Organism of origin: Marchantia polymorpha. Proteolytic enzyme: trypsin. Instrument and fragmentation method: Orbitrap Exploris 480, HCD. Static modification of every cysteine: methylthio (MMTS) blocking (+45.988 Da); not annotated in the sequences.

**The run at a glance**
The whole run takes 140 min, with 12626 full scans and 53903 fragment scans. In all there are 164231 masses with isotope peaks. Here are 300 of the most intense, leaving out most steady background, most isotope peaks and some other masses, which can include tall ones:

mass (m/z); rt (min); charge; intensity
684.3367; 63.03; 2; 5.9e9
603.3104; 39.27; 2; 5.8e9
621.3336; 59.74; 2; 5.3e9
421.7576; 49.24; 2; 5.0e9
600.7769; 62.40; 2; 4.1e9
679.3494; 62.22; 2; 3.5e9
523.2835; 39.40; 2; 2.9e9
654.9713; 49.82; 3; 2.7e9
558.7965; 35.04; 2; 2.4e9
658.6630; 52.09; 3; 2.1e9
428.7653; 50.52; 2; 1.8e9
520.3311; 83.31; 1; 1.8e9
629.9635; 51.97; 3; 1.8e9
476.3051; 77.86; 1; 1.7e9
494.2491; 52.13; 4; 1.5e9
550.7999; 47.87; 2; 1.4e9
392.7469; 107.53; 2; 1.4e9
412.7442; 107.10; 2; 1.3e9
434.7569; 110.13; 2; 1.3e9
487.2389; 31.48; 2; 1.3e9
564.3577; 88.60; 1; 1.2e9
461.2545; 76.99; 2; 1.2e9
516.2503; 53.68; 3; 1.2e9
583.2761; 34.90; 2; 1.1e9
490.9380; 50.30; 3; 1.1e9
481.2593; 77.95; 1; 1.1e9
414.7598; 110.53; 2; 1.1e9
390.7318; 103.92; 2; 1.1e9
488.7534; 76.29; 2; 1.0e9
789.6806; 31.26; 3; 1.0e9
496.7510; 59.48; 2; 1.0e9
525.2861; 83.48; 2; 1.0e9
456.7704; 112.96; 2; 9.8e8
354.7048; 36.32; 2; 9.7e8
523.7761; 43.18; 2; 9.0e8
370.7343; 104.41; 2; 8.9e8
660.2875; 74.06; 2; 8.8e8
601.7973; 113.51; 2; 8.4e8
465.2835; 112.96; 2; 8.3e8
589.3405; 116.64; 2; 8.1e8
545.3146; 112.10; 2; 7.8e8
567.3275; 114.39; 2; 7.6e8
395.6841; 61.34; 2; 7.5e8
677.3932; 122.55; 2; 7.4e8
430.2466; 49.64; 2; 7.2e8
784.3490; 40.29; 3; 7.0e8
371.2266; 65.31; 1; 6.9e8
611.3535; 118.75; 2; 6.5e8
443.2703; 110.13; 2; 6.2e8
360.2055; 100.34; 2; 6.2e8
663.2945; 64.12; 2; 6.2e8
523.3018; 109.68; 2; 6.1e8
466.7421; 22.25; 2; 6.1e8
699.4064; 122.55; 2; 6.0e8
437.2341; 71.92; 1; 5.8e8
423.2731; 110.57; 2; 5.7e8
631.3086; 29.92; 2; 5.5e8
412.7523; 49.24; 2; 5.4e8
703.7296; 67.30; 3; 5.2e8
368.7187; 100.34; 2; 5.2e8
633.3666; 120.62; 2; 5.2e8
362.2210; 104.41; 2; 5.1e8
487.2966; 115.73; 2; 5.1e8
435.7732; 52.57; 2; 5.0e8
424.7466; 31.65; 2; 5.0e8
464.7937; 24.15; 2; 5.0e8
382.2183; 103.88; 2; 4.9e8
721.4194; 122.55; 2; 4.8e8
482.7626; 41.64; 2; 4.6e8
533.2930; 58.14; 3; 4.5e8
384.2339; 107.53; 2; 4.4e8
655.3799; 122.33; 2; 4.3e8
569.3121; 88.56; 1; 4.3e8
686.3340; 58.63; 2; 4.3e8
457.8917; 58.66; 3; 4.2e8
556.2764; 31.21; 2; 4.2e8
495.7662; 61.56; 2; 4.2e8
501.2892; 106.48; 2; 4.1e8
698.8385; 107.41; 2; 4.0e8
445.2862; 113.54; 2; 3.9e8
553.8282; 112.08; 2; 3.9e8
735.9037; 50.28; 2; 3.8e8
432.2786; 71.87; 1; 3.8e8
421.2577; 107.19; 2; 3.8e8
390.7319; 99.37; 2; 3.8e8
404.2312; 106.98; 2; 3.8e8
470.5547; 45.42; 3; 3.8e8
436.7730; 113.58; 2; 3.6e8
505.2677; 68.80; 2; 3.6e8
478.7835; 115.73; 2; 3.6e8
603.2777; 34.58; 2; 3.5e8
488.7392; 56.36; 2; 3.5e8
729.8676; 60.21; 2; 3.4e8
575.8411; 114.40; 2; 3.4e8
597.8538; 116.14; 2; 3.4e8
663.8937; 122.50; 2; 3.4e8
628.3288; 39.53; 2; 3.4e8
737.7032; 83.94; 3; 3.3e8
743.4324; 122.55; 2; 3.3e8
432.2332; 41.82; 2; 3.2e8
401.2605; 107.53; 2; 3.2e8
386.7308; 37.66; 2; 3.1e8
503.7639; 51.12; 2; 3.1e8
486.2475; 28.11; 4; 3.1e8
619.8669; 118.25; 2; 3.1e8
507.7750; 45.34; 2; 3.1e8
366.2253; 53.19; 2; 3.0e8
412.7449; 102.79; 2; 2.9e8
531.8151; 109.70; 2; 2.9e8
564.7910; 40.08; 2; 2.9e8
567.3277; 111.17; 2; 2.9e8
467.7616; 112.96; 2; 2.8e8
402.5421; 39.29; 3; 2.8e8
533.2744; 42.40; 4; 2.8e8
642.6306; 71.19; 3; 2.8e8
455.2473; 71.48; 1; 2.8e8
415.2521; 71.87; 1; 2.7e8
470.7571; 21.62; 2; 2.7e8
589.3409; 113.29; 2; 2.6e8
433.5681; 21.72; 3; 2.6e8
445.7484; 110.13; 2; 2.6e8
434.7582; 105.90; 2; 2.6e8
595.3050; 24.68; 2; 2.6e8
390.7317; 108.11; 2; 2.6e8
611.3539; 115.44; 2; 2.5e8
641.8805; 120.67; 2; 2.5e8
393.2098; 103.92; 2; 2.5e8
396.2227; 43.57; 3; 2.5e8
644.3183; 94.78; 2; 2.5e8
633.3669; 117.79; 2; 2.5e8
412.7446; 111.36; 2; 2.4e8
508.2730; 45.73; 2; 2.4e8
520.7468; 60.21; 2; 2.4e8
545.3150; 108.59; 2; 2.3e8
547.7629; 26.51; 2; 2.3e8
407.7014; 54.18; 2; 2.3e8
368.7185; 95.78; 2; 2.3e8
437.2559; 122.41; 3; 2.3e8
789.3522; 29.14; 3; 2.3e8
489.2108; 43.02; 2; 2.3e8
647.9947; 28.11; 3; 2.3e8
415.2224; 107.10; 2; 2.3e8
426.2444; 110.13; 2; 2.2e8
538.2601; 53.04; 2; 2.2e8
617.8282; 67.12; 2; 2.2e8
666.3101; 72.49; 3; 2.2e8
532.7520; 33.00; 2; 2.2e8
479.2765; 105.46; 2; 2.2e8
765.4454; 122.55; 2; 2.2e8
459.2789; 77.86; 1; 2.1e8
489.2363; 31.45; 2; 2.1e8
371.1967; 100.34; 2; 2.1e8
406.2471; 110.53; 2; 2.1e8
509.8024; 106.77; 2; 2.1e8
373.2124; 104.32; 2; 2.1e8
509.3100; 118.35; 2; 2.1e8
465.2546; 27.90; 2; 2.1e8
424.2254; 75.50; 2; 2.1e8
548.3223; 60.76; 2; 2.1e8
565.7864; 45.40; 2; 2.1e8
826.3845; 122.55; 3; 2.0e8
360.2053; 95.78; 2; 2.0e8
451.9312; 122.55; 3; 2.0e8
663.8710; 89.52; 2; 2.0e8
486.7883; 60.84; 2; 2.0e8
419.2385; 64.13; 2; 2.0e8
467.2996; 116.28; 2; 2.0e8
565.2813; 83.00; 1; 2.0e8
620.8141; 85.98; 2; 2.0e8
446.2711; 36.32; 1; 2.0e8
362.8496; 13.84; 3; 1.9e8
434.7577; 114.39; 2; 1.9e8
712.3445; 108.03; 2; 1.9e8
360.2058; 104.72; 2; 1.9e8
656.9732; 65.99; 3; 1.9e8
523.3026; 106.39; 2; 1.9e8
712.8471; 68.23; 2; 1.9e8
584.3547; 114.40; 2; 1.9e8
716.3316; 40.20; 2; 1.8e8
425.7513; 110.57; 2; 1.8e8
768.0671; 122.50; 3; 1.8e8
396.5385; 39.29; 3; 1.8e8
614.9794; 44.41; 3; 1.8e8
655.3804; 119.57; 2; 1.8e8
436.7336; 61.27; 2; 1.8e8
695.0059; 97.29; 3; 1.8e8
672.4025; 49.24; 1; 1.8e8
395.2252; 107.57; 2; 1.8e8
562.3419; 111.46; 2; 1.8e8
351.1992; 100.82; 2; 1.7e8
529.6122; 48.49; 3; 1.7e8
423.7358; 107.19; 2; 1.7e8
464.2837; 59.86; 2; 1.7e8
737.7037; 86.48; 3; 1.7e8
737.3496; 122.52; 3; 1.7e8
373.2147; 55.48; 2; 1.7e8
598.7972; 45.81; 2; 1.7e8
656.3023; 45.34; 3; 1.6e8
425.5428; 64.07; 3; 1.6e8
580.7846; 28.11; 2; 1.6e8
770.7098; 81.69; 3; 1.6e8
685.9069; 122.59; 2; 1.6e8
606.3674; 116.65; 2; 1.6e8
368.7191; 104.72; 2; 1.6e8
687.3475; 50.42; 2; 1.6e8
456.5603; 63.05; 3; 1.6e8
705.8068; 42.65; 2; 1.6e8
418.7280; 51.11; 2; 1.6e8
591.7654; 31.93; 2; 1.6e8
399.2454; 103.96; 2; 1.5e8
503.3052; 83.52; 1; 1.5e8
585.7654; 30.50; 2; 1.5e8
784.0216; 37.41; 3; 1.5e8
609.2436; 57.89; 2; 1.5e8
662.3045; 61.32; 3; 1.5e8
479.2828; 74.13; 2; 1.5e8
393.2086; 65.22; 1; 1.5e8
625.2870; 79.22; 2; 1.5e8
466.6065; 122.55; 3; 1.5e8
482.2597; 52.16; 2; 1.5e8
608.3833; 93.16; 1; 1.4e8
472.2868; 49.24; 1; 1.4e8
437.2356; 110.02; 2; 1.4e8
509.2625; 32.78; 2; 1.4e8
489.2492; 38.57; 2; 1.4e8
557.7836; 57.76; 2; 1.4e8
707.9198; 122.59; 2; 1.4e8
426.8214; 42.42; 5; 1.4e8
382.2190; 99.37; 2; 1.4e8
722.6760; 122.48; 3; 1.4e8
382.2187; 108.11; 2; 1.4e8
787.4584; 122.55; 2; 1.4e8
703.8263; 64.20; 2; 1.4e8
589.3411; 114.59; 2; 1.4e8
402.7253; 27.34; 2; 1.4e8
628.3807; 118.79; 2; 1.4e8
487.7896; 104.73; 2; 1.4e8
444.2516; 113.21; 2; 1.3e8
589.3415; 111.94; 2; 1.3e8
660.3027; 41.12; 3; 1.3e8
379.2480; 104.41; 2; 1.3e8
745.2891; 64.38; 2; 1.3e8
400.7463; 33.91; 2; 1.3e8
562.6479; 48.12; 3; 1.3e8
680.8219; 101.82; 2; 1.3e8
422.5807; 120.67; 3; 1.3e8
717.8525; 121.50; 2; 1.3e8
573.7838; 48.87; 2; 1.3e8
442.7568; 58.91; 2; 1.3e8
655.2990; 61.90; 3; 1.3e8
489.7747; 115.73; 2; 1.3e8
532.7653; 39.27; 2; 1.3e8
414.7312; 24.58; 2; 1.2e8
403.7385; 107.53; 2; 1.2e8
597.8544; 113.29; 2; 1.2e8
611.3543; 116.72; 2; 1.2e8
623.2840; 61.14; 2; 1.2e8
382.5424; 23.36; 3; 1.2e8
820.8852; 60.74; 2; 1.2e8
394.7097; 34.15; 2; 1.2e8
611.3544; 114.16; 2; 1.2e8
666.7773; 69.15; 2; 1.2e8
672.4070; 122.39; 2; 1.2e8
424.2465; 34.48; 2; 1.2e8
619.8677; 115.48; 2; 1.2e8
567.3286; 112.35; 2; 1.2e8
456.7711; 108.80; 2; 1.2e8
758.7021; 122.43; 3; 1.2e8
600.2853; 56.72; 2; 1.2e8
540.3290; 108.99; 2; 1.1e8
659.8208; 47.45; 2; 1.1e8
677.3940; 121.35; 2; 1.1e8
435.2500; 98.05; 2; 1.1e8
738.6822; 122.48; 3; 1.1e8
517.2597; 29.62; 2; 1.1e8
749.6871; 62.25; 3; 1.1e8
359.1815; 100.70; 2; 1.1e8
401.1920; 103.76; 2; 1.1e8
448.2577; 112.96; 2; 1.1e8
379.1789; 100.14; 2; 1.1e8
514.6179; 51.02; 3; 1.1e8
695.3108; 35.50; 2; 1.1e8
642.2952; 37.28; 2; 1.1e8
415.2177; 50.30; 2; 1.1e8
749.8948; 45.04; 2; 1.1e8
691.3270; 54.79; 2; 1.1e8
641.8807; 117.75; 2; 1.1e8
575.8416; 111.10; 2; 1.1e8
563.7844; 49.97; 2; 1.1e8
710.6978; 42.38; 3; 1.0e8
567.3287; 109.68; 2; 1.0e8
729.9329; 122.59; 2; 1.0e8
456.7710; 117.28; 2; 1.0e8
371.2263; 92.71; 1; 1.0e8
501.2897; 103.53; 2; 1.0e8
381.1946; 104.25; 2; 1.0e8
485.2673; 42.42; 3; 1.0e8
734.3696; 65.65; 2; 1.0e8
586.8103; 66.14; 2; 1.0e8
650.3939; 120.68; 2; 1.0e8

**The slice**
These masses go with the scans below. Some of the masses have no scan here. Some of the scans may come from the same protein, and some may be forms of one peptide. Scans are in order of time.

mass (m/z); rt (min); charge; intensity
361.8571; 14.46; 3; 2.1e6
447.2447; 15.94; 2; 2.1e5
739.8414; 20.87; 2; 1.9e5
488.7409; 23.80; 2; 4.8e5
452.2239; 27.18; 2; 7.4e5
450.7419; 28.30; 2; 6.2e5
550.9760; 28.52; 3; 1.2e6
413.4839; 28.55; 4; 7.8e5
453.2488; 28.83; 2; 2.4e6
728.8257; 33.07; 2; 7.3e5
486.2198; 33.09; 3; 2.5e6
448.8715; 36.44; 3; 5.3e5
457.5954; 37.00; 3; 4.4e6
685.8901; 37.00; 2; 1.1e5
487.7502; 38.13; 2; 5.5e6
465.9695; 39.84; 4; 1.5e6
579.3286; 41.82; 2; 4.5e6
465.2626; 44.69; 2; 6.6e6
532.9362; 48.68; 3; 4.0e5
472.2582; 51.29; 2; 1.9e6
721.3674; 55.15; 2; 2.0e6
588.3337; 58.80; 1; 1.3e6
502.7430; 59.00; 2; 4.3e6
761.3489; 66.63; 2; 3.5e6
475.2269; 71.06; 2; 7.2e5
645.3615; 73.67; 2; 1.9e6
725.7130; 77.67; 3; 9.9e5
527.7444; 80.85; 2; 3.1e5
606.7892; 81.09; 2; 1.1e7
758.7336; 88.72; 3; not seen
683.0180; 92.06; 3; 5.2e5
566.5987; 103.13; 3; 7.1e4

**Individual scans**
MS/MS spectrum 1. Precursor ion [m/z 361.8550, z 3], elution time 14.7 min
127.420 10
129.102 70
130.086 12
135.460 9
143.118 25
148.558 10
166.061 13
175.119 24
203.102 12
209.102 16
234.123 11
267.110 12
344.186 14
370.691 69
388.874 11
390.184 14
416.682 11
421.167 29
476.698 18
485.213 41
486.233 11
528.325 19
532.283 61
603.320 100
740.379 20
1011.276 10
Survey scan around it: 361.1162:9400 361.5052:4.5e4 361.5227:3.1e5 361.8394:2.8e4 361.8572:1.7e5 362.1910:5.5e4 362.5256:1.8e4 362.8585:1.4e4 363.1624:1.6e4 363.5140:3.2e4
Assignments: y1+ = 175.119, int HA = 209.102, int EH = 267.110, y7++ = 370.691, y5+ = 532.283, y6+ = 603.320, y7+ = 740.379
Candidate sequences: {"ITEHAGSNVR": "good, 90%"}

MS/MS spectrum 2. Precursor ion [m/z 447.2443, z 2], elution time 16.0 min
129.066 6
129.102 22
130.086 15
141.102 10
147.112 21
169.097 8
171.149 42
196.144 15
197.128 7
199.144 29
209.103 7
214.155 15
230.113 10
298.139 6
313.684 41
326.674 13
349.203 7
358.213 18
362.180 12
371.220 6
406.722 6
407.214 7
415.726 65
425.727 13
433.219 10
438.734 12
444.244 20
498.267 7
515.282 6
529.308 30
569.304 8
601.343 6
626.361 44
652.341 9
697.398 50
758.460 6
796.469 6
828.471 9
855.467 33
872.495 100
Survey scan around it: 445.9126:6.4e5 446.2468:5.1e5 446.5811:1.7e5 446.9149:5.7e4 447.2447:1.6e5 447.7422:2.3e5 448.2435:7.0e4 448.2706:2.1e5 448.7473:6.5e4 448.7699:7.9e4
Assignments: y1-H2O+ = 129.102, y1-NH3+ = 130.086, y1+ = 147.112, a2+ = 214.155, y6++ = 326.674, b3-NH3+ = 362.180, b4-NH3+ = 433.219, precursor-NH3++ = 438.734, y4+ = 444.244, y5+ = 515.282, y6+ = 652.341
Candidate sequences: {"QIHAPAEK": "firm, 98%"}

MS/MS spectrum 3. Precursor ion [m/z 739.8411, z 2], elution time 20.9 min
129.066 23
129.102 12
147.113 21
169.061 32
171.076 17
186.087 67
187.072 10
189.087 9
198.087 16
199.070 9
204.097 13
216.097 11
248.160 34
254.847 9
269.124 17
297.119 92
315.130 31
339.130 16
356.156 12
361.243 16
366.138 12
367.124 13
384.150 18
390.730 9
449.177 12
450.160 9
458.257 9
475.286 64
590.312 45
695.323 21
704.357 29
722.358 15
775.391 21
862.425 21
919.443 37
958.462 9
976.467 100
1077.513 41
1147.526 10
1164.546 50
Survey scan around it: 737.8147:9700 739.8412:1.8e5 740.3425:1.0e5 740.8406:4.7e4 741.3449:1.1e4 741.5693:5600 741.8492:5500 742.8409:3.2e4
Assignments: y1-H2O+ = 129.102, y1+ = 147.113, b2-H2O+ = 169.061, int ST-H2O = 171.076, int GQ = 186.087, b2+ = 187.072, int ST = 189.087, int QS-H2O = 198.087, int QS = 216.097, y2+ = 248.160, b3-H2O+ = 297.119, b3+ = 315.130, y3+ = 361.243, b4-H2O+ = 384.150, y4-NH3+ = 458.257, y4+ = 475.286, y5+ = 590.312, y6+ = 704.357, y7+ = 775.391, y8+ = 862.425, y9+ = 919.443, y10-H2O+ = 958.462, y10+ = 976.467, y11+ = 1077.513, y12-NH3+ = 1147.526, y12+ = 1164.546
Candidate sequences: {"EGQSTGGSANN[Deamidated]NLTK": "good, 90%", "EGQSTGGSANNN[Deamidated]LTK": "speculative, 5%"}
Localization is not certain.

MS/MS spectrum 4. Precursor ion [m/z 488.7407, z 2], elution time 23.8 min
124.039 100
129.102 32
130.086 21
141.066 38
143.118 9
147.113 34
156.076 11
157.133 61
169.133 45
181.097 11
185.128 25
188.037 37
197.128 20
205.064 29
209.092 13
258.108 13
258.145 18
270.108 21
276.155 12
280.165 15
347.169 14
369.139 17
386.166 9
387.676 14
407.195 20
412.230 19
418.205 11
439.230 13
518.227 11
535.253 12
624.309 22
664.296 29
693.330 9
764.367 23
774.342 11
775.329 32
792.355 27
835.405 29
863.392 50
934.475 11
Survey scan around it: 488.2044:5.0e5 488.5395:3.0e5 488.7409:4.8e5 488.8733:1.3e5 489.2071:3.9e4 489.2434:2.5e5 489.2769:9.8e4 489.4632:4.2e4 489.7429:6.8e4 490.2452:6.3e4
Assignments: y1-H2O+ = 129.102, y1-NH3+ = 130.086, y1+ = 147.113, a2+ = 157.133, b2+ = 185.128, y2-H2O+ = 258.145, y2+ = 276.155, int QEQ = 386.166, y6-H2O++ = 387.676, y3+ = 407.195, y4-NH3+ = 518.227, y4+ = 535.253, y5+ = 664.296, y6-H2O+ = 774.342, y6-NH3+ = 775.329, y6+ = 792.355, y7+ = 863.392
Candidate sequences: {"LAQEQMEK": "firm, 99%"}

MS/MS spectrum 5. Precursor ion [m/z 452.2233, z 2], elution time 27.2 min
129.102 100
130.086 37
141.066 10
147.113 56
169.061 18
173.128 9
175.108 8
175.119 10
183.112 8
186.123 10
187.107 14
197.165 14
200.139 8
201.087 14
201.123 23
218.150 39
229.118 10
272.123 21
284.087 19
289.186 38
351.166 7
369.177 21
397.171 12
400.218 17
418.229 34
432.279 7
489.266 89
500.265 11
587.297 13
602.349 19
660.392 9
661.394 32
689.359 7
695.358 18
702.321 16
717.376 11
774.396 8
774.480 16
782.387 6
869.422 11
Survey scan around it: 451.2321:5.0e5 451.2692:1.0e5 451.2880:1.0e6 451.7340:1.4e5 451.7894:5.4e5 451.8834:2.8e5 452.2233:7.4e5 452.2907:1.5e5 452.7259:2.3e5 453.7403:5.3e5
Assignments: y1-H2O+ = 129.102, y1-NH3+ = 130.086, y1+ = 147.113, b2-H2O+ = 169.061, y2-H2O+ = 200.139, int AE = 201.087, y2-NH3+ = 201.123, y2+ = 218.150, int DL = 229.118, int AEA = 272.123, b3-H2O+ = 284.087, y3+ = 289.186, b4-H2O+ = 397.171, y4-H2O+ = 400.218, y4+ = 418.229, y5+ = 489.266, y6+ = 602.349, y7+ = 717.376, y8+ = 774.396
Candidate sequences: {"EGDLAEAAK": "firm, 99%"}

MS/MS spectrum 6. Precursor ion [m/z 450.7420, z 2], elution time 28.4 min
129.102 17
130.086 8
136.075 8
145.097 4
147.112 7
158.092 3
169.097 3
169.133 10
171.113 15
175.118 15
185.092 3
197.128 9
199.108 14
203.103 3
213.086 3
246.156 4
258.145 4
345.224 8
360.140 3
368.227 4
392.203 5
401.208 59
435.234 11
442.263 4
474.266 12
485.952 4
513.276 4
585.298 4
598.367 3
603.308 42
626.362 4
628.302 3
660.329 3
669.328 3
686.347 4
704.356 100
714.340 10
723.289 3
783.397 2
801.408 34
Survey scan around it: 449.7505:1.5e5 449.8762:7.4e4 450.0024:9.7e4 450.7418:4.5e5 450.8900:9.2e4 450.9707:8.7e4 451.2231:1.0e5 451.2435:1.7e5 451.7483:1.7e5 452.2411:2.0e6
Assignments: y1-NH3+ = 158.092, a2+ = 169.133, int VA = 171.113, y1+ = 175.118, b2+ = 197.128, int PT = 199.108, y2+ = 246.156, y3+ = 345.224, int TEE = 360.140, y7-H2O++ = 392.203, y7++ = 401.208, y4+ = 474.266, y5-H2O+ = 585.298, y5+ = 603.308, y6-H2O+ = 686.347, y6+ = 704.356, y7-H2O+ = 783.397, y7+ = 801.408
Candidate sequences: {"VPTEEVAR": "firm, 99%"}

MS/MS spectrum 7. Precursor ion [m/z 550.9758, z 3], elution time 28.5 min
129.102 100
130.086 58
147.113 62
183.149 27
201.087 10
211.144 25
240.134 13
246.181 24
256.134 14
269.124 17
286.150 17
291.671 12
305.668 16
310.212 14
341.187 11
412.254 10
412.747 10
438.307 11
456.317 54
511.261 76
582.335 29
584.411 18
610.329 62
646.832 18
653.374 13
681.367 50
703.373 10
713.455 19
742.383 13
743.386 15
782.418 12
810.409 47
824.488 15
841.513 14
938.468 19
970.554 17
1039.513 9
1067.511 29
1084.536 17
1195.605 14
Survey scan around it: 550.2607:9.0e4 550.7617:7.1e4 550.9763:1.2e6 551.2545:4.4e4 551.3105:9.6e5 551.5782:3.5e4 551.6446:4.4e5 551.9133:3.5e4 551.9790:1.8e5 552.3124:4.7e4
Assignments: y1-H2O+ = 129.102, y1-NH3+ = 130.086, y1+ = 147.113, int PI-CO = 183.149, int AE = 201.087, int PI = 211.144, y2+ = 246.181, b4++ = 256.134, b2-NH3+ = 269.124, b2+ = 286.150, b5++ = 305.668, int PIV = 310.212, b6++ = 341.187, y7-H2O++ = 412.254, y7-NH3++ = 412.747, y4-H2O+ = 438.307, y4+ = 456.317, b4+ = 511.261, a5+ = 582.335, y5+ = 584.411, b5+ = 610.329, b11++ = 646.832, a6+ = 653.374, b6+ = 681.367, b12++ = 703.373, y6+ = 713.455, a7+ = 782.418, b7+ = 810.409, y7-NH3+ = 824.488, y7+ = 841.513, b8+ = 938.468, y8+ = 970.554, a9+ = 1039.513, b9+ = 1067.511, b10+ = 1195.605
Candidate sequences: {"ERPQVAEQEKPIVK": "firm, 98%"}

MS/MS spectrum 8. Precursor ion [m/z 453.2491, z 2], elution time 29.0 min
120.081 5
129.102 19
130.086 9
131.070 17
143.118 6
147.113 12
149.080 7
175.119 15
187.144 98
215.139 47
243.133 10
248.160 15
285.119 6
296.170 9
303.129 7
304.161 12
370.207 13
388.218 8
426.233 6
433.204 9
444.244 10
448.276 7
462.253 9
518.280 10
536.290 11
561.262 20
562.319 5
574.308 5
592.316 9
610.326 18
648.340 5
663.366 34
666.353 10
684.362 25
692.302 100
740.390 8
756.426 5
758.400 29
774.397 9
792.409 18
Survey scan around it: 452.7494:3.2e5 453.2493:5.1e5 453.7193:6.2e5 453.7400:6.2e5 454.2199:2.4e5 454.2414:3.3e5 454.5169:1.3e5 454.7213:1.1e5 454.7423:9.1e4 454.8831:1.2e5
Assignments: y1-H2O+ = 129.102, y1-NH3+ = 130.086, y1+ = 147.113, a2+ = 215.139, b2+ = 243.133, y2+ = 248.160, int TNS-H2O = 285.119, int TNS = 303.129, precursor-H2O++ = 444.244, y4+ = 448.276, y5+ = 562.319, y6+ = 663.366, y7-H2O+ = 774.397, y7+ = 792.409
Candidate sequences: {"LETNSITK": "firm, 99%"}

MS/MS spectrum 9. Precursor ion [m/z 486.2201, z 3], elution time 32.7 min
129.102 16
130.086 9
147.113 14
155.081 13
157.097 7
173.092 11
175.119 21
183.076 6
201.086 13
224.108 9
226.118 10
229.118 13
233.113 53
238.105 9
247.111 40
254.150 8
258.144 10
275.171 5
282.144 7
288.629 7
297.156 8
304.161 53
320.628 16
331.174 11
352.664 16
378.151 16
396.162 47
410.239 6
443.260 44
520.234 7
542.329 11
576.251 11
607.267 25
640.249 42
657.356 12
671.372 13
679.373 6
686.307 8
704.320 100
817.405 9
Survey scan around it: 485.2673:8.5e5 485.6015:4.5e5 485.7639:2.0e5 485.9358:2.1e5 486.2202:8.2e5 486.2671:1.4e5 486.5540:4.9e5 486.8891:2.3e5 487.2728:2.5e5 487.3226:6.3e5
Assignments: y1+ = 175.119, b5-H2O++ = 238.105, b5++ = 247.111, y2+ = 304.161, b6++ = 320.628, y6++ = 352.664, b4-H2O+ = 378.151, b4+ = 396.162, y4+ = 520.234, b6-CH4SO+ = 576.251, y5+ = 607.267, b6+ = 640.249, y6-H2O+ = 686.307, y6+ = 704.320, y7+ = 817.405
Candidate sequences: {"HGNSPM[Oxidation]LPSTDER": "firm, 99%"}

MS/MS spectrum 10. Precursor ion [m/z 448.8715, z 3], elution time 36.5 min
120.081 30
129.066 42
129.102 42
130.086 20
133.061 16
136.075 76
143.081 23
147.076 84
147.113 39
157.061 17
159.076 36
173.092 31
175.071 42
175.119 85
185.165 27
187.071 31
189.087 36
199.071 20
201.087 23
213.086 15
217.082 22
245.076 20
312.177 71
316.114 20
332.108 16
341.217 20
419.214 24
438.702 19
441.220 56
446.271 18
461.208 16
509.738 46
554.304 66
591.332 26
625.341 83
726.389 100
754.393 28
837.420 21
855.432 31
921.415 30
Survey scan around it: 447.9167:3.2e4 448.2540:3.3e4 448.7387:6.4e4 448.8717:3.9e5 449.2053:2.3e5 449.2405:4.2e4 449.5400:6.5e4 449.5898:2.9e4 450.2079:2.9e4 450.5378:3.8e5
Assignments: a2+ = 147.076, b2-H2O+ = 157.061, int DA-CO = 159.076, int TA = 173.092, b2+ = 175.071, y1+ = 175.119, int DA = 187.071, int SE-CO = 189.087, int SE-H2O = 199.071, int AE = 201.087, int SE = 217.082, int ED = 245.076, y2+ = 312.177, int EDA = 316.114, int SED = 332.108, y7-H2O++ = 419.214, y3+ = 441.220, y4+ = 554.304, y5+ = 625.341, y6+ = 726.389, y7-H2O+ = 837.420, y7+ = 855.432
Candidate sequences: {"SSEDAETALEHR": "firm, 99%"}

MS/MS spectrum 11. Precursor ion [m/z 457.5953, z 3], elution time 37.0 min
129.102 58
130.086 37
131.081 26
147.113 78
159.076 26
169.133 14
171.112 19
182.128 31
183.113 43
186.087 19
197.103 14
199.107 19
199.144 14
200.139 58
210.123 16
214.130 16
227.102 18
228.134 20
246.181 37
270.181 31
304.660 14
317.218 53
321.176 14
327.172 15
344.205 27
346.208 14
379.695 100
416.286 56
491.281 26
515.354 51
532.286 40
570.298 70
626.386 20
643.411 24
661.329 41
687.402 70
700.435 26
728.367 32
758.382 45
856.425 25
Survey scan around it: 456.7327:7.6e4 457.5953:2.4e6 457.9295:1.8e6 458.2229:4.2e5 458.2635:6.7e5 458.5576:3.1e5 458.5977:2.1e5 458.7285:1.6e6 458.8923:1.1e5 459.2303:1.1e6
Assignments: y1-H2O+ = 129.102, y1-NH3+ = 130.086, int TG-CO = 131.081, y1+ = 147.113, int TG = 159.076, int VA = 171.112, int GQ = 186.087, b2-NH3+ = 197.103, int VV = 199.144, int QV-CO = 200.139, b2+ = 214.130, int QV = 228.134, y2+ = 246.181, int VVA = 270.181, y3+ = 317.218, b6-H2O++ = 327.172, y4+ = 416.286, y5+ = 515.354, b5+ = 570.298, y6-NH3+ = 626.386, y6+ = 643.411, y7+ = 700.435, b7+ = 728.367, b8+ = 856.425
Candidate sequences: {"GRLENTGQVVAVK": "firm, 99%"}

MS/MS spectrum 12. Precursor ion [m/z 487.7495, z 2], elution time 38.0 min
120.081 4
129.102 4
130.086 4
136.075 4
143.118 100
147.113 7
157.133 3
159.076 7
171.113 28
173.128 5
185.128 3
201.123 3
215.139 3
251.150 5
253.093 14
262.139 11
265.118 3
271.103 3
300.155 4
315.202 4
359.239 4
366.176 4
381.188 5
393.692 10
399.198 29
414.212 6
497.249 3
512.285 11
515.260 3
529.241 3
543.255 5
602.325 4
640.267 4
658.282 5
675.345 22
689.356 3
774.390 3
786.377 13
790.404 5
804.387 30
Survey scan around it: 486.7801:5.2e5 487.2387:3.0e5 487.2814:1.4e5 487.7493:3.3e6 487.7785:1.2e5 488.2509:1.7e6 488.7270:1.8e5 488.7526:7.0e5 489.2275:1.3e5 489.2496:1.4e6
Assignments: y1-H2O+ = 129.102, y1-NH3+ = 130.086, Y immonium = 136.075, a2+ = 143.118, y1+ = 147.113, b2+ = 171.113, int LH = 251.150, int HD = 253.093, y2+ = 262.139, b3+ = 300.155, int LHD = 366.176, y3-H2O+ = 381.188, y6-H2O++ = 393.692, y3+ = 399.198, int YLH = 414.212, y4+ = 512.285, int YLHD = 529.241, int EYLH = 543.255, y5+ = 675.345, y6-H2O+ = 786.377, y6+ = 804.387
Candidate sequences: {"GLEYLHDK": "firm, 99%"}

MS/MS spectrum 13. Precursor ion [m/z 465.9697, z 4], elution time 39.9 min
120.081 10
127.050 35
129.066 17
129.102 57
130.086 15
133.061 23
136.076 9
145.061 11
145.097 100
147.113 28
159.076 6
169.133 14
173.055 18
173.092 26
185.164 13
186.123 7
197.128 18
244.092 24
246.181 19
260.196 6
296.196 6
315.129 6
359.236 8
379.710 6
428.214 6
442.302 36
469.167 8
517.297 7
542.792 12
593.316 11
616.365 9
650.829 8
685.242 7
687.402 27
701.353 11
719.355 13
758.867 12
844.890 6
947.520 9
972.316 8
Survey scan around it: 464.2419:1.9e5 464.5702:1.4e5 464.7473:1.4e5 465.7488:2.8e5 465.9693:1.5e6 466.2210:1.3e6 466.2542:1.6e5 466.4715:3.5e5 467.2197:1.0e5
Assignments: F immonium = 120.081, int AG = 129.066, y1-H2O+ = 129.102, y1-NH3+ = 130.086, int GD-CO = 145.061, a2+ = 145.097, y1+ = 147.113, int PV-CO = 169.133, int GD = 173.055, b2+ = 173.092, int PV = 197.128, int AGD = 244.092, y2+ = 246.181, int PVV = 296.196, y6++ = 359.236, y4+ = 442.302, int DTHD = 469.167, y9++ = 542.792, y10++ = 593.316, y11++ = 650.829, y12++ = 701.353, y13++ = 758.867, y15++ = 844.890, y8+ = 947.520
Candidate sequences: {"TAGDDTDTHDDFKPVVK": "firm, 99%"}

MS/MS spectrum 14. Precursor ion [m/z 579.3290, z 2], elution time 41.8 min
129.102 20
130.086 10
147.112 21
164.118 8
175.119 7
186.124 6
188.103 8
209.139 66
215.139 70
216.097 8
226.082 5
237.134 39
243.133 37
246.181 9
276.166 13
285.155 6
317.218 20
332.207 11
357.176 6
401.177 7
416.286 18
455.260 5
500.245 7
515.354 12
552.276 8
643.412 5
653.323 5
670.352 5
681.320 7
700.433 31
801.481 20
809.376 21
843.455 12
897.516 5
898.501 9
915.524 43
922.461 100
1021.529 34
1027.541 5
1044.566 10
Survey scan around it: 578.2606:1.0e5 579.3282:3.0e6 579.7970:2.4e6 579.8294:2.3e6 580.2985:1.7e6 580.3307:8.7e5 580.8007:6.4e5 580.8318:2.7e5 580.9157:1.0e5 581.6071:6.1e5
Relative to scan 11, this peptide measures about 213.12 Da lighter. Recurring here: scan 11's y1+, y2+, y3+, y4+, y5+, y6+ and y7+. Moved by the same mass: scan 11's b5+ to 357.176 (b3+ here).
Assignments: y1-H2O+ = 129.102, y1-NH3+ = 130.086, y1+ = 147.112, int NT-CO = 188.103, a2+ = 215.139, int NT = 216.097, b2+ = 243.133, y2+ = 246.181, int GQV = 285.155, y3+ = 317.218, b3+ = 357.176, int NTGQ = 401.177, y4+ = 416.286, y5+ = 515.354, y6+ = 643.412, y7+ = 700.433, y8+ = 801.481, y9-H2O+ = 897.516, y9-NH3+ = 898.501, y9+ = 915.524, y10-NH3+ = 1027.541, y10+ = 1044.566
Candidate sequences: {"LENTGQVVAVK": "firm, 99%"}
Likely co-fragmented peptide: HVIQEFETR/2 at m/z 579.80, with y1+ = 175.119, b2+ = 237.134, y2+ = 276.166, y4+ = 552.276, y5+ = 681.320, y6+ = 809.376, y7+ = 922.461, y8+ = 1021.529

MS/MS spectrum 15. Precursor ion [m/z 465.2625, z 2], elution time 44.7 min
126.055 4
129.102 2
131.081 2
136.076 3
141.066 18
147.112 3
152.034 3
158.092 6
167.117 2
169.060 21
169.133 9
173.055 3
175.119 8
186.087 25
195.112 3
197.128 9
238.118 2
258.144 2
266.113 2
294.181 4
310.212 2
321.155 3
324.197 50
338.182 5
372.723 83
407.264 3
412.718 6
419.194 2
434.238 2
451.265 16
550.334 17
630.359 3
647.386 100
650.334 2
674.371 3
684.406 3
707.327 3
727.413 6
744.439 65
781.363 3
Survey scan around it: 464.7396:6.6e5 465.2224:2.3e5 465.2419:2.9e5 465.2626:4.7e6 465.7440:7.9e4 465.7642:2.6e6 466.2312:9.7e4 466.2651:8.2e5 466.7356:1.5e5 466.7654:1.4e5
Assignments: Y immonium = 136.076, a2+ = 158.092, int PP-CO = 167.117, b2-NH3+ = 169.060, int PV-CO = 169.133, y1+ = 175.119, b2+ = 186.087, int PP = 195.112, int PV = 197.128, b3-NH3+ = 266.113, int PPV = 294.181, int PVI = 310.212, y2-NH3+ = 321.155, y5++ = 324.197, y2+ = 338.182, y6++ = 372.723, int PPVI = 407.264, y3-NH3+ = 434.238, y3+ = 451.265, y4+ = 550.334, y5-NH3+ = 630.359, y5+ = 647.386, y6-NH3+ = 727.413, y6+ = 744.439
Candidate sequences: {"ANPPVIYR": "firm, 99%"}

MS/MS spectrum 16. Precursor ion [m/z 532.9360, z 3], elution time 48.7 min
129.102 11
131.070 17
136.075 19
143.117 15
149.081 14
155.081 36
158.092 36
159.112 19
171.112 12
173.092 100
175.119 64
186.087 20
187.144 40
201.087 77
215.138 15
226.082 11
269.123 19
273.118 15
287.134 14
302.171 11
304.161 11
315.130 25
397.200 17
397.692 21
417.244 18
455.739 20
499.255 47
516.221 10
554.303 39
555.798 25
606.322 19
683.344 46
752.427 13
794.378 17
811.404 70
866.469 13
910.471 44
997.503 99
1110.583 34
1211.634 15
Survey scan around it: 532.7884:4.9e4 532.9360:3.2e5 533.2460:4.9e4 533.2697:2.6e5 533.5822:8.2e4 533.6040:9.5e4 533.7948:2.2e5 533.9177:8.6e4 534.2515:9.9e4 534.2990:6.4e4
Assignments: y1-NH3+ = 158.092, a2+ = 173.092, y1+ = 175.119, int NA = 186.087, int TL-CO = 187.144, b2+ = 201.087, int TL = 215.138, a3+ = 287.134, int TLS = 302.171, y2+ = 304.161, b3+ = 315.130, y6-H2O++ = 397.200, y6-NH3++ = 397.692, y3+ = 417.244, y7++ = 455.739, y8++ = 499.255, y4+ = 554.303, y9++ = 555.798, y10++ = 606.322, y5+ = 683.344, y6-NH3+ = 794.378, y6+ = 811.404, y7+ = 910.471, y8+ = 997.503, y9+ = 1110.583, y10+ = 1211.634
Candidate sequences: {"AENATLSVQEHIER": "firm, 99%"}

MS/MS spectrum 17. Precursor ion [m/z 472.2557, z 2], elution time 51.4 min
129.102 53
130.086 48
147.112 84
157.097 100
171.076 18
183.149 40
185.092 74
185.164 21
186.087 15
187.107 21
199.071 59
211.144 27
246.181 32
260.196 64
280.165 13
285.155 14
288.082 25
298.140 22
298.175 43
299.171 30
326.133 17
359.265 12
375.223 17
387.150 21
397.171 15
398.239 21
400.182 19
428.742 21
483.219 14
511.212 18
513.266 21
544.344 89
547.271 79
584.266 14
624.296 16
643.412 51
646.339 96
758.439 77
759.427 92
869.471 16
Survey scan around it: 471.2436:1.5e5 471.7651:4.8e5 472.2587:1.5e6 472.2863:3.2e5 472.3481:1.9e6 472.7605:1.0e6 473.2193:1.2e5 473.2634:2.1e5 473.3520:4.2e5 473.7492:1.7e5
Assignments: y1-H2O+ = 129.102, y1-NH3+ = 130.086, y1+ = 147.112, a2+ = 157.097, int PL-CO = 183.149, b2+ = 185.092, int PL = 211.144, y2+ = 260.196, b3-H2O+ = 280.165, int GDD = 288.082, b3+ = 298.175, y3+ = 375.223, int VGDD = 387.150, y8++ = 428.742, y5+ = 547.271, y6+ = 646.339, y7+ = 759.427
Candidate sequences: {"SPLVGDDLK": "firm, 99%"}

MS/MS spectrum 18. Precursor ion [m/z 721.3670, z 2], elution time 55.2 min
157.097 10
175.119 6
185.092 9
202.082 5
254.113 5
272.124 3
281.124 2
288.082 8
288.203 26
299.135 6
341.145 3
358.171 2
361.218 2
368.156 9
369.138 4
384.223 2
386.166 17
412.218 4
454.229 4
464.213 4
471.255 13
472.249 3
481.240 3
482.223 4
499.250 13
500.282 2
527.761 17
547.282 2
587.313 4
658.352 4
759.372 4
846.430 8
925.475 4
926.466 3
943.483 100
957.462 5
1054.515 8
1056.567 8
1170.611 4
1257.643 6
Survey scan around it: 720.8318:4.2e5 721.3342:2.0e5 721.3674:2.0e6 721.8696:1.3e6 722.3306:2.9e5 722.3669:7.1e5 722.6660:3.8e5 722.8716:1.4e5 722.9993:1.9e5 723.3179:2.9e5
Assignments: a2+ = 157.097, y1+ = 175.119, b2+ = 185.092, int SN = 202.082, b3-H2O+ = 254.113, b3+ = 272.124, int PSN-H2O = 281.124, y2+ = 288.203, int PSN = 299.135, a4+ = 358.171, b4-H2O+ = 368.156, b4-NH3+ = 369.138, b4+ = 386.166, int PSNL = 412.218, a5+ = 471.255, y9++ = 472.249, b5-H2O+ = 481.240, b5-NH3+ = 482.223, b5+ = 499.250, y4+ = 500.282, y5+ = 587.313, y6+ = 658.352, y8+ = 846.430, y9-H2O+ = 925.475, y9+ = 943.483, y10+ = 1056.567, y11+ = 1170.611, y12+ = 1257.643
Candidate sequences: {"SPSNLPSTASPDLR": "firm, 99%"}

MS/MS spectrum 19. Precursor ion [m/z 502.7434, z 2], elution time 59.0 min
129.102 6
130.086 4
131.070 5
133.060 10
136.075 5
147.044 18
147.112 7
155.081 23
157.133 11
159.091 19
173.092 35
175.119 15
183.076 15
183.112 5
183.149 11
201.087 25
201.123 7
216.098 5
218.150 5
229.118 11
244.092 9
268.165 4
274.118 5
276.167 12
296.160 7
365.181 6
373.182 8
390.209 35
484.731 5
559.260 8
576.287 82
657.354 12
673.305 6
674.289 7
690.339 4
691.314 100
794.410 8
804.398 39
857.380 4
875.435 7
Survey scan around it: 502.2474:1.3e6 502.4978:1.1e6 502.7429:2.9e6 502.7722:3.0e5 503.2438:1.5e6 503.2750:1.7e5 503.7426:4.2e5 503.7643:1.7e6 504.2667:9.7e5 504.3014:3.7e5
Assignments: W immonium = 159.091, a2+ = 173.092, y1+ = 175.119, b2-H2O+ = 183.076, b2+ = 201.087, int LD-CO = 201.123, int NT = 216.098, int LD = 229.118, y2+ = 276.167, b3-H2O+ = 296.160, y3-NH3+ = 373.182, y3+ = 390.209, y4-NH3+ = 559.260, y4+ = 576.287, y5-H2O+ = 673.305, y5-NH3+ = 674.289, y5+ = 691.314, y6+ = 804.398, y7+ = 875.435
Candidate sequences: {"EALDWNTR": "firm, 99%"}

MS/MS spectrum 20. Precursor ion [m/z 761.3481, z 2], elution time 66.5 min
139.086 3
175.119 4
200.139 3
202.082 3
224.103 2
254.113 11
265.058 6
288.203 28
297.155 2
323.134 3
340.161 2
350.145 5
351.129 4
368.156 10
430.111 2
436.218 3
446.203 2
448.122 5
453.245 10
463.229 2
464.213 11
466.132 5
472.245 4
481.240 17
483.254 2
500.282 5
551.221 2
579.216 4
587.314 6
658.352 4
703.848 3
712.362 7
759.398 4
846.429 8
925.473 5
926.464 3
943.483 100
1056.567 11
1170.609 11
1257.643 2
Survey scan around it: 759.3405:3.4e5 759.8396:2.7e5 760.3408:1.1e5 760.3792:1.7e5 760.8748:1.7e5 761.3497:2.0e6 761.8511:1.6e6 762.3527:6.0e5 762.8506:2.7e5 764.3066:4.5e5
Relative to scan 18, the neutral mass is about 79.96 Da heavier. The peaks in common include that scan's y5+, y6+, y8+, y9+, y9++, y10+, y11+ and y12+. Moved by the same mass: that scan's b2+ to 265.058, b4+ to 466.132, b5+ to 579.216.
Assignments: y1+ = 175.119, int SN = 202.082, b3-H3PO4+ = 254.113, b2+ = 265.058, y2+ = 288.203, b4-H3PO4+ = 368.156, b4-H2O+ = 448.122, b4+ = 466.132, y9++ = 472.245, b5-H3PO4+ = 481.240, y4-NH3+ = 483.254, y4+ = 500.282, a5+ = 551.221, b5+ = 579.216, y5+ = 587.314, y6+ = 658.352, precursor-H3PO4++ = 712.362, y7+ = 759.398, y8+ = 846.429, y9-H2O+ = 925.473, y9-NH3+ = 926.464, y9+ = 943.483, y10+ = 1056.567, y11+ = 1170.609, y12+ = 1257.643
Candidate sequences: {"S[Phospho]PSNLPSTASPDLR": "good, 95%"}

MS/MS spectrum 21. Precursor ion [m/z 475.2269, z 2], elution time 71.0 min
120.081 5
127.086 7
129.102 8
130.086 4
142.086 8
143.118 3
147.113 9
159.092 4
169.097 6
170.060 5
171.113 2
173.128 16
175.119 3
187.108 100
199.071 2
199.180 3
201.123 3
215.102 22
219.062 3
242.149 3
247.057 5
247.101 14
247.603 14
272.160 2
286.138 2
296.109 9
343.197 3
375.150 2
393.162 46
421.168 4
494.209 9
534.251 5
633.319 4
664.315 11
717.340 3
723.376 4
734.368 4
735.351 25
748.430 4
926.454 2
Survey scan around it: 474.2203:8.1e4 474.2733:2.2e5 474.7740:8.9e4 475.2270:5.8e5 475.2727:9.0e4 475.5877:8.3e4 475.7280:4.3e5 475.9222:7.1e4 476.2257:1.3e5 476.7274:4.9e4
Assignments: y1-H2O+ = 129.102, y1-NH3+ = 130.086, int VA-CO = 143.118, y1+ = 147.113, int VA = 171.113, a2+ = 187.108, b2+ = 215.102, int PC-CO = 219.062, int AGL = 242.149, int PC = 247.057, int GLT = 272.160, b3+ = 286.138, y2+ = 296.109, int AGLT = 343.197, y3-H2O+ = 375.150, y3+ = 393.162, y4+ = 494.209, y6+ = 664.315, y7-H2O+ = 717.340, y7+ = 735.351
Candidate sequences: {"DVAGLTPCK": "firm, 99%"}

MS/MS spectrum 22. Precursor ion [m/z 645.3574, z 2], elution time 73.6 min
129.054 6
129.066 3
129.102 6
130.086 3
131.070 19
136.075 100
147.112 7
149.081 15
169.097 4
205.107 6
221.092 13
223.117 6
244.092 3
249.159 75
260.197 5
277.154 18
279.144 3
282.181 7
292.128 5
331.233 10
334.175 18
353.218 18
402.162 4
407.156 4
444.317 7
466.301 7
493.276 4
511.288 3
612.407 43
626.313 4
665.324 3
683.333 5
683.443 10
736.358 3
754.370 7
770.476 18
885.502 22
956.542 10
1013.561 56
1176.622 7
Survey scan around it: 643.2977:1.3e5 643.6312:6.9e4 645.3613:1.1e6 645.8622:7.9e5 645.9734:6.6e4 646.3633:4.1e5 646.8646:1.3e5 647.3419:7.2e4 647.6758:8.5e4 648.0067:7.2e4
Assignments: int GA = 129.066, y1-H2O+ = 129.102, y1-NH3+ = 130.086, Y immonium = 136.075, y1+ = 147.112, int AP = 169.097, int YG = 221.092, int GAD = 244.092, a2+ = 249.159, y2+ = 260.197, b2+ = 277.154, int PAL = 282.181, int YGA = 292.128, y3+ = 331.233, b3+ = 334.175, int APAL = 353.218, int YGAD = 407.156, y4+ = 444.317, int PALAI = 466.301, y6+ = 612.407, y7+ = 683.443, y8+ = 770.476, y9+ = 885.502, y10+ = 956.542, y11+ = 1013.561, y12+ = 1176.622
Candidate sequences: {"LYGADSAPALAIK": "firm, 99%"}

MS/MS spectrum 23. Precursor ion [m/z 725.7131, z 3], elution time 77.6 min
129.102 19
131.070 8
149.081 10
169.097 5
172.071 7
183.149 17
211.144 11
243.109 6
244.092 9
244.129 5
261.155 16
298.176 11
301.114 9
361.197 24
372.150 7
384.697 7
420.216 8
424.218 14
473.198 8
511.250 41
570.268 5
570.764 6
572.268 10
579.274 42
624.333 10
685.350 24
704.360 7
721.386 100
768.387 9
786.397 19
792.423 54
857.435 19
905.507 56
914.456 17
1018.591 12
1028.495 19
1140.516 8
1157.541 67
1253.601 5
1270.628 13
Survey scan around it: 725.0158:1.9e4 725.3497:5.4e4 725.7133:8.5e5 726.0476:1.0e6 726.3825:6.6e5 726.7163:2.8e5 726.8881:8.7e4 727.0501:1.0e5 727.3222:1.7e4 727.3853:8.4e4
Assignments: y1-H2O+ = 129.102, b3-H2O++ = 149.081, int AP = 169.097, int GN = 172.071, int PI-CO = 183.149, int PI = 211.144, int AGN = 243.109, int NE = 244.092, y2-NH3+ = 244.129, y2+ = 261.155, int PIS = 298.176, int GNE = 301.114, y6++ = 361.197, int AGNE = 372.150, b7-H2O++ = 384.697, b8-H2O++ = 420.216, y3+ = 424.218, y4+ = 511.250, b11-H2O++ = 570.268, b11-NH3++ = 570.764, b5+ = 572.268, b11++ = 579.274, y5+ = 624.333, b6+ = 685.350, y6-NH3+ = 704.360, y6+ = 721.386, b7-H2O+ = 768.387, b7+ = 786.397, y7+ = 792.423, b8+ = 857.435, y8+ = 905.507, b9+ = 914.456, y9+ = 1018.591, b10+ = 1028.495, b11-NH3+ = 1140.516, b11+ = 1157.541, b12-NH3+ = 1253.601, b12+ = 1270.628
Candidate sequences: {"KADEQLTAGNEILAPISYNK": "firm, 99%"}

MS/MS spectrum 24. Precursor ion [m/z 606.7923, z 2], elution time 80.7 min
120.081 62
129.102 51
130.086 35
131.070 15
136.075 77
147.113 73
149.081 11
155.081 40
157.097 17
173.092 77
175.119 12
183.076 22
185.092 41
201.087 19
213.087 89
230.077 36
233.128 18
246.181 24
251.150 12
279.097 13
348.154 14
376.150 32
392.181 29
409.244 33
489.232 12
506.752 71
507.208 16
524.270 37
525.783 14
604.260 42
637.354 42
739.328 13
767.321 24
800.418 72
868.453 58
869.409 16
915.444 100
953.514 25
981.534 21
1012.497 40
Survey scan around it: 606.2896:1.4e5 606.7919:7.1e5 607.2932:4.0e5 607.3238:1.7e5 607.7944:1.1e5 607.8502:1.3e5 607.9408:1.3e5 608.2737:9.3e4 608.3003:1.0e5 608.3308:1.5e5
Assignments: y1-H2O+ = 129.102, y1-NH3+ = 130.086, Y immonium = 136.075, y1+ = 147.113, a2+ = 173.092, b2-H2O+ = 183.076, int PD-CO = 185.092, b2+ = 201.087, int PD = 213.087, y2+ = 246.181, int DY = 279.097, int PDY = 376.150, int DYL = 392.181, y3+ = 409.244, int PDYL = 489.232, y8++ = 506.752, int DYLD = 507.208, y4+ = 524.270, int PDYLD = 604.260, y5+ = 637.354, int PDYLDY = 767.321, y6+ = 800.418, y7+ = 915.444, y8+ = 1012.497
Candidate sequences: {"EAPDYLDYVK": "firm, 99%"}

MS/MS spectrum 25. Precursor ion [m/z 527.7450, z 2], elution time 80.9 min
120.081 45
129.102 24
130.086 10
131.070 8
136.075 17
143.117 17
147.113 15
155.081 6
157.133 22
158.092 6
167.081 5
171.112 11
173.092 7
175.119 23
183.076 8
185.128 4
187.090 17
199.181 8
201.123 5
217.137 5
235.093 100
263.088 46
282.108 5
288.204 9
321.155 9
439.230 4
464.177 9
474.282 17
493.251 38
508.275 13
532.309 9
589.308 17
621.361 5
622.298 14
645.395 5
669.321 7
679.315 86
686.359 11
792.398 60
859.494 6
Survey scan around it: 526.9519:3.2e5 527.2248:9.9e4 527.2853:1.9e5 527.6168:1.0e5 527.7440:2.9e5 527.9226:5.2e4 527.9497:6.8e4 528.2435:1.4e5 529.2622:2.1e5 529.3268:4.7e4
Assignments: F immonium = 120.081, int LG-CO = 143.117, y1-NH3+ = 158.092, int LG = 171.112, y1+ = 175.119, a2+ = 235.093, b2+ = 263.088, y5+ = 493.251, y6+ = 622.298, y7+ = 679.315, y8+ = 792.398
Candidate sequences: {"CLLGEGGFGR": "firm, 99%"}

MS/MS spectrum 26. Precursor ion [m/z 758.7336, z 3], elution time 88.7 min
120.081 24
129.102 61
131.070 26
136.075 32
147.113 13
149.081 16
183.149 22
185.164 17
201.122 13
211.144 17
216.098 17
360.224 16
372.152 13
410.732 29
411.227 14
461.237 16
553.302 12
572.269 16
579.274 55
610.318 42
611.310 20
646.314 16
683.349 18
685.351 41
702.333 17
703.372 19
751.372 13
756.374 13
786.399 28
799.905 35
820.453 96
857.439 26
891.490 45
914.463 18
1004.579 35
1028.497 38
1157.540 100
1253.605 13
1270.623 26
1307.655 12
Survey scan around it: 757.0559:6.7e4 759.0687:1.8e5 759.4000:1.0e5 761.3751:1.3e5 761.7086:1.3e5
Against scan 23, the neutral mass is about 99.06 Da heavier. The peaks in common include that scan's b6+, b7+, b8+, b9+, b10+, b11+, b11++ and b12+. Moved by the same mass, divided by the ion's charge: that scan's y2+ to 360.224 (y3+ here), y4+ to 610.318 (y5+ here), y6+ to 820.453 (y7+ here), y6++ to 410.732 (y7++ here), y7+ to 891.490 (y8+ here).
Assignments: Y immonium = 136.075, b3-H2O++ = 149.081, int PI-CO = 183.149, int IS = 201.122, int PI = 211.144, y3+ = 360.224, int AGNE = 372.152, y7++ = 410.732, int PISY = 461.237, b5+ = 572.269, b11++ = 579.274, y5+ = 610.318, b13-H2O++ = 683.349, b6+ = 685.351, int PISYNK = 703.372, b7+ = 786.399, y7+ = 820.453, b8+ = 857.439, y8+ = 891.490, b9+ = 914.463, y9+ = 1004.579, b10+ = 1028.497, b11+ = 1157.540, b12-NH3+ = 1253.605, b12+ = 1270.623
Candidate sequences: {"KADEQLTAGNEILAPISYNKV": "firm, 99%"}

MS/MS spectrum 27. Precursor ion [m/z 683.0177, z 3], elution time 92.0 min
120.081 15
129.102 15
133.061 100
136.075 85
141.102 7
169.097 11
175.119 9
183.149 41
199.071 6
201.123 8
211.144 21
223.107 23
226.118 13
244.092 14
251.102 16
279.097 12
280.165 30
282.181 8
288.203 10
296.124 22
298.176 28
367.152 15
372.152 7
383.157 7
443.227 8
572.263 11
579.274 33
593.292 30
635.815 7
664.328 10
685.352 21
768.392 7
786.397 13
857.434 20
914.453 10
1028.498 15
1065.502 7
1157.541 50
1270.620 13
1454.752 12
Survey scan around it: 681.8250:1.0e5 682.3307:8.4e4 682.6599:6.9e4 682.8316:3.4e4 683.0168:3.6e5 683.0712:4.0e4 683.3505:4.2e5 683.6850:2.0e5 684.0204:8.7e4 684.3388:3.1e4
Against scan 23, the neutral mass is about 128.09 Da lighter. Recurring here: scan 23's b6+, b7+, b8+, b9+, b10+, b11+, b11++ and b12+. Moved by the same mass: that scan's y3+ to 296.124 (y2+ here), y4+ to 383.157 (y3+ here), y6+ to 593.292 (y5+ here), y7+ to 664.328 (y6+ here).
Assignments: y1+ = 133.061, Y immonium = 136.075, int AP-CO = 141.102, int AP = 169.097, int PI-CO = 183.149, int IS = 201.123, int PI = 211.144, int SY-CO = 223.107, int NE = 244.092, int SY = 251.102, y2-NH3+ = 279.097, int PIS-H2O = 280.165, int LAP = 282.181, y2+ = 296.124, int PIS = 298.176, int AGNE = 372.152, y3+ = 383.157, b5+ = 572.263, b11++ = 579.274, y5+ = 593.292, b12++ = 635.815, y6+ = 664.328, b6+ = 685.352, b7-H2O+ = 768.392, b7+ = 786.397, b8+ = 857.434, b9+ = 914.453, b10+ = 1028.498, b11+ = 1157.541, b12+ = 1270.620, b14+ = 1454.752
Candidate sequences: {"KADEQLTAGNEILAPISYN": "firm, 99%"}

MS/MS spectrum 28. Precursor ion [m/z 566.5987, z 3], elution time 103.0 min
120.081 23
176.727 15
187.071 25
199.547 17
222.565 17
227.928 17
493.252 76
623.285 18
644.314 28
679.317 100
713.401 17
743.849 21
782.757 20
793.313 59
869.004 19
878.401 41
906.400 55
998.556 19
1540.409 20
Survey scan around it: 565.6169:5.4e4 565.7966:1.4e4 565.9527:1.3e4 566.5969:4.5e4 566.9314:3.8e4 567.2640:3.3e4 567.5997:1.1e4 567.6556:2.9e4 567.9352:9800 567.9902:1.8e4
Relative to scan 25, the neutral mass is about 643.30 Da heavier. Shared peaks include that scan's y5+ and y7+. Shifted by that mass: that scan's b2+ to 906.400 (b7+ here).
Assignments: F immonium = 120.081, int GE = 187.071, y5+ = 493.252, b5+ = 644.314, y7+ = 679.317, b6+ = 793.313, a7+ = 878.401, b7+ = 906.400
Candidate sequences: {"NFRPECLLGEGGFGR": "good, 90%"}

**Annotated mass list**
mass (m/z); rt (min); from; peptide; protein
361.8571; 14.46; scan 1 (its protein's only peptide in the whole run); ITEHAGSNVR; C2H2-type domain-containing protein (A0A176VLC6) (rests on one peptide)
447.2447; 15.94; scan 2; QIHAPAEK; Transcription initiation factor TFIID subunit 1 (A0AAF6BL89)
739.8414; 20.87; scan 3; EGQSTGGSANN[Deamidated]NLTK (site uncertain); non-specific serine/threonine protein kinase (A0AAF6B223)
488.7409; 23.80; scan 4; LAQEQMEK; Transcription initiation factor TFIID subunit 1 (A0AAF6BL89)
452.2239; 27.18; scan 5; EGDLAEAAK; Transcription initiation factor TFIID subunit 1 (A0AAF6BL89)
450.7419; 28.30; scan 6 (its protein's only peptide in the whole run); VPTEEVAR; Pentacotripeptide-repeat region of PRORP domain-containing protein (A0A176VNS6) (rests on one peptide)
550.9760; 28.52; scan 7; ERPQVAEQEKPIVK; Transcription initiation factor TFIID subunit 1 (A0AAF6BL89)
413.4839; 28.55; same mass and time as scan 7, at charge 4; ERPQVAEQEKPIVK; Transcription initiation factor TFIID subunit 1 (A0AAF6BL89)
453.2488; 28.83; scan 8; LETNSITK; Transcription initiation factor TFIID subunit 1 (A0AAF6BL89)
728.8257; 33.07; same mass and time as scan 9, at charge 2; HGNSPM[Oxidation]LPSTDER; non-specific serine/threonine protein kinase (A0AAF6B223)
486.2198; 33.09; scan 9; HGNSPM[Oxidation]LPSTDER; non-specific serine/threonine protein kinase (A0AAF6B223)
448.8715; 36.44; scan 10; SSEDAETALEHR; Transcription initiation factor TFIID subunit 1 (A0AAF6BL89)
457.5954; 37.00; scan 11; GRLENTGQVVAVK; non-specific serine/threonine protein kinase (A0AAF6B223)
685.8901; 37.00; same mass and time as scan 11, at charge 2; GRLENTGQVVAVK; non-specific serine/threonine protein kinase (A0AAF6B223)
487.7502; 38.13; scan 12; GLEYLHDK; non-specific serine/threonine protein kinase (A0AAF6B223)
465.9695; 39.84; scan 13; TAGDDTDTHDDFKPVVK; Glutaredoxin domain-containing protein (A0A176WHB4)
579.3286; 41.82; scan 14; LENTGQVVAVK; non-specific serine/threonine protein kinase (A0AAF6B223)
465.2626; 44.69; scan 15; ANPPVIYR; non-specific serine/threonine protein kinase (A0AAF6B223)
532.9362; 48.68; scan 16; AENATLSVQEHIER; Glutaredoxin domain-containing protein (A0A176WHB4)
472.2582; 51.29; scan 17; SPLVGDDLK; Transcription initiation factor TFIID subunit 1 (A0AAF6BL89)
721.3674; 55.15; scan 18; SPSNLPSTASPDLR; non-specific serine/threonine protein kinase (A0AAF6B223)
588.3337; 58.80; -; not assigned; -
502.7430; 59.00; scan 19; EALDWNTR; non-specific serine/threonine protein kinase (A0AAF6B223)
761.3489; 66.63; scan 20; S[Phospho]PSNLPSTASPDLR; non-specific serine/threonine protein kinase (A0AAF6B223)
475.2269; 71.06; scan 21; DVAGLTPCK; Photosystem I reaction center subunit III (A0A176VMU7)
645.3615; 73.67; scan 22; LYGADSAPALAIK; Photosystem I reaction center subunit III (A0A176VMU7)
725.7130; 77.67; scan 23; KADEQLTAGNEILAPISYNK; Ribosomal protein L13a (A0A176WL93)
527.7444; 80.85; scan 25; CLLGEGGFGR; non-specific serine/threonine protein kinase (A0AAF6B223)
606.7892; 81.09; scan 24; EAPDYLDYVK; Transcription initiation factor TFIID subunit 1 (A0AAF6BL89)
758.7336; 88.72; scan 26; KADEQLTAGNEILAPISYNKV; Ribosomal protein L13a (A0A176WL93)
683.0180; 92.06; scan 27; KADEQLTAGNEILAPISYN; Ribosomal protein L13a (A0A176WL93)
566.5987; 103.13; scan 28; NFRPECLLGEGGFGR; non-specific serine/threonine protein kinase (A0AAF6B223)

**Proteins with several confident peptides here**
- Scans 2, 4, 5, 7, 8, 10, 17 and 24: 8 peptides of Transcription initiation factor TFIID subunit 1 (Mp_5g22790, A0AAF6BL89). These scans cover residues 192-200, 491-502, 1594-1624, 1756-1763, 1905-1912 and 1992-2001 of its 2103 residues.
- Scans 3, 9, 11, 12, 14, 15, 18, 19, 20, 25 and 28: 10 peptides of non-specific serine/threonine protein kinase (Mp_3g18020, A0AAF6B223). These scans cover residues 42-56, 100-114, 118-130, 195-202, 212-227, 419-431 and 445-458 of its 551 residues.
- Scans 13 and 16: 2 peptides of Glutaredoxin domain-containing protein (AXG93_4421s1220, A0A176WHB4). These scans cover residues 39-69 of its 189 residues.
- Scans 21 and 22: 2 peptides of Photosystem I reaction center subunit III (AXG93_3661s1310, A0A176VMU7). These scans cover residues 120-128 and 150-162 of its 280 residues.
- Scans 23, 26 and 27: 3 peptides of Ribosomal protein L13a (AXG93_1193s1060, A0A176WL93). These scans cover residues 159-179 of its 179 residues.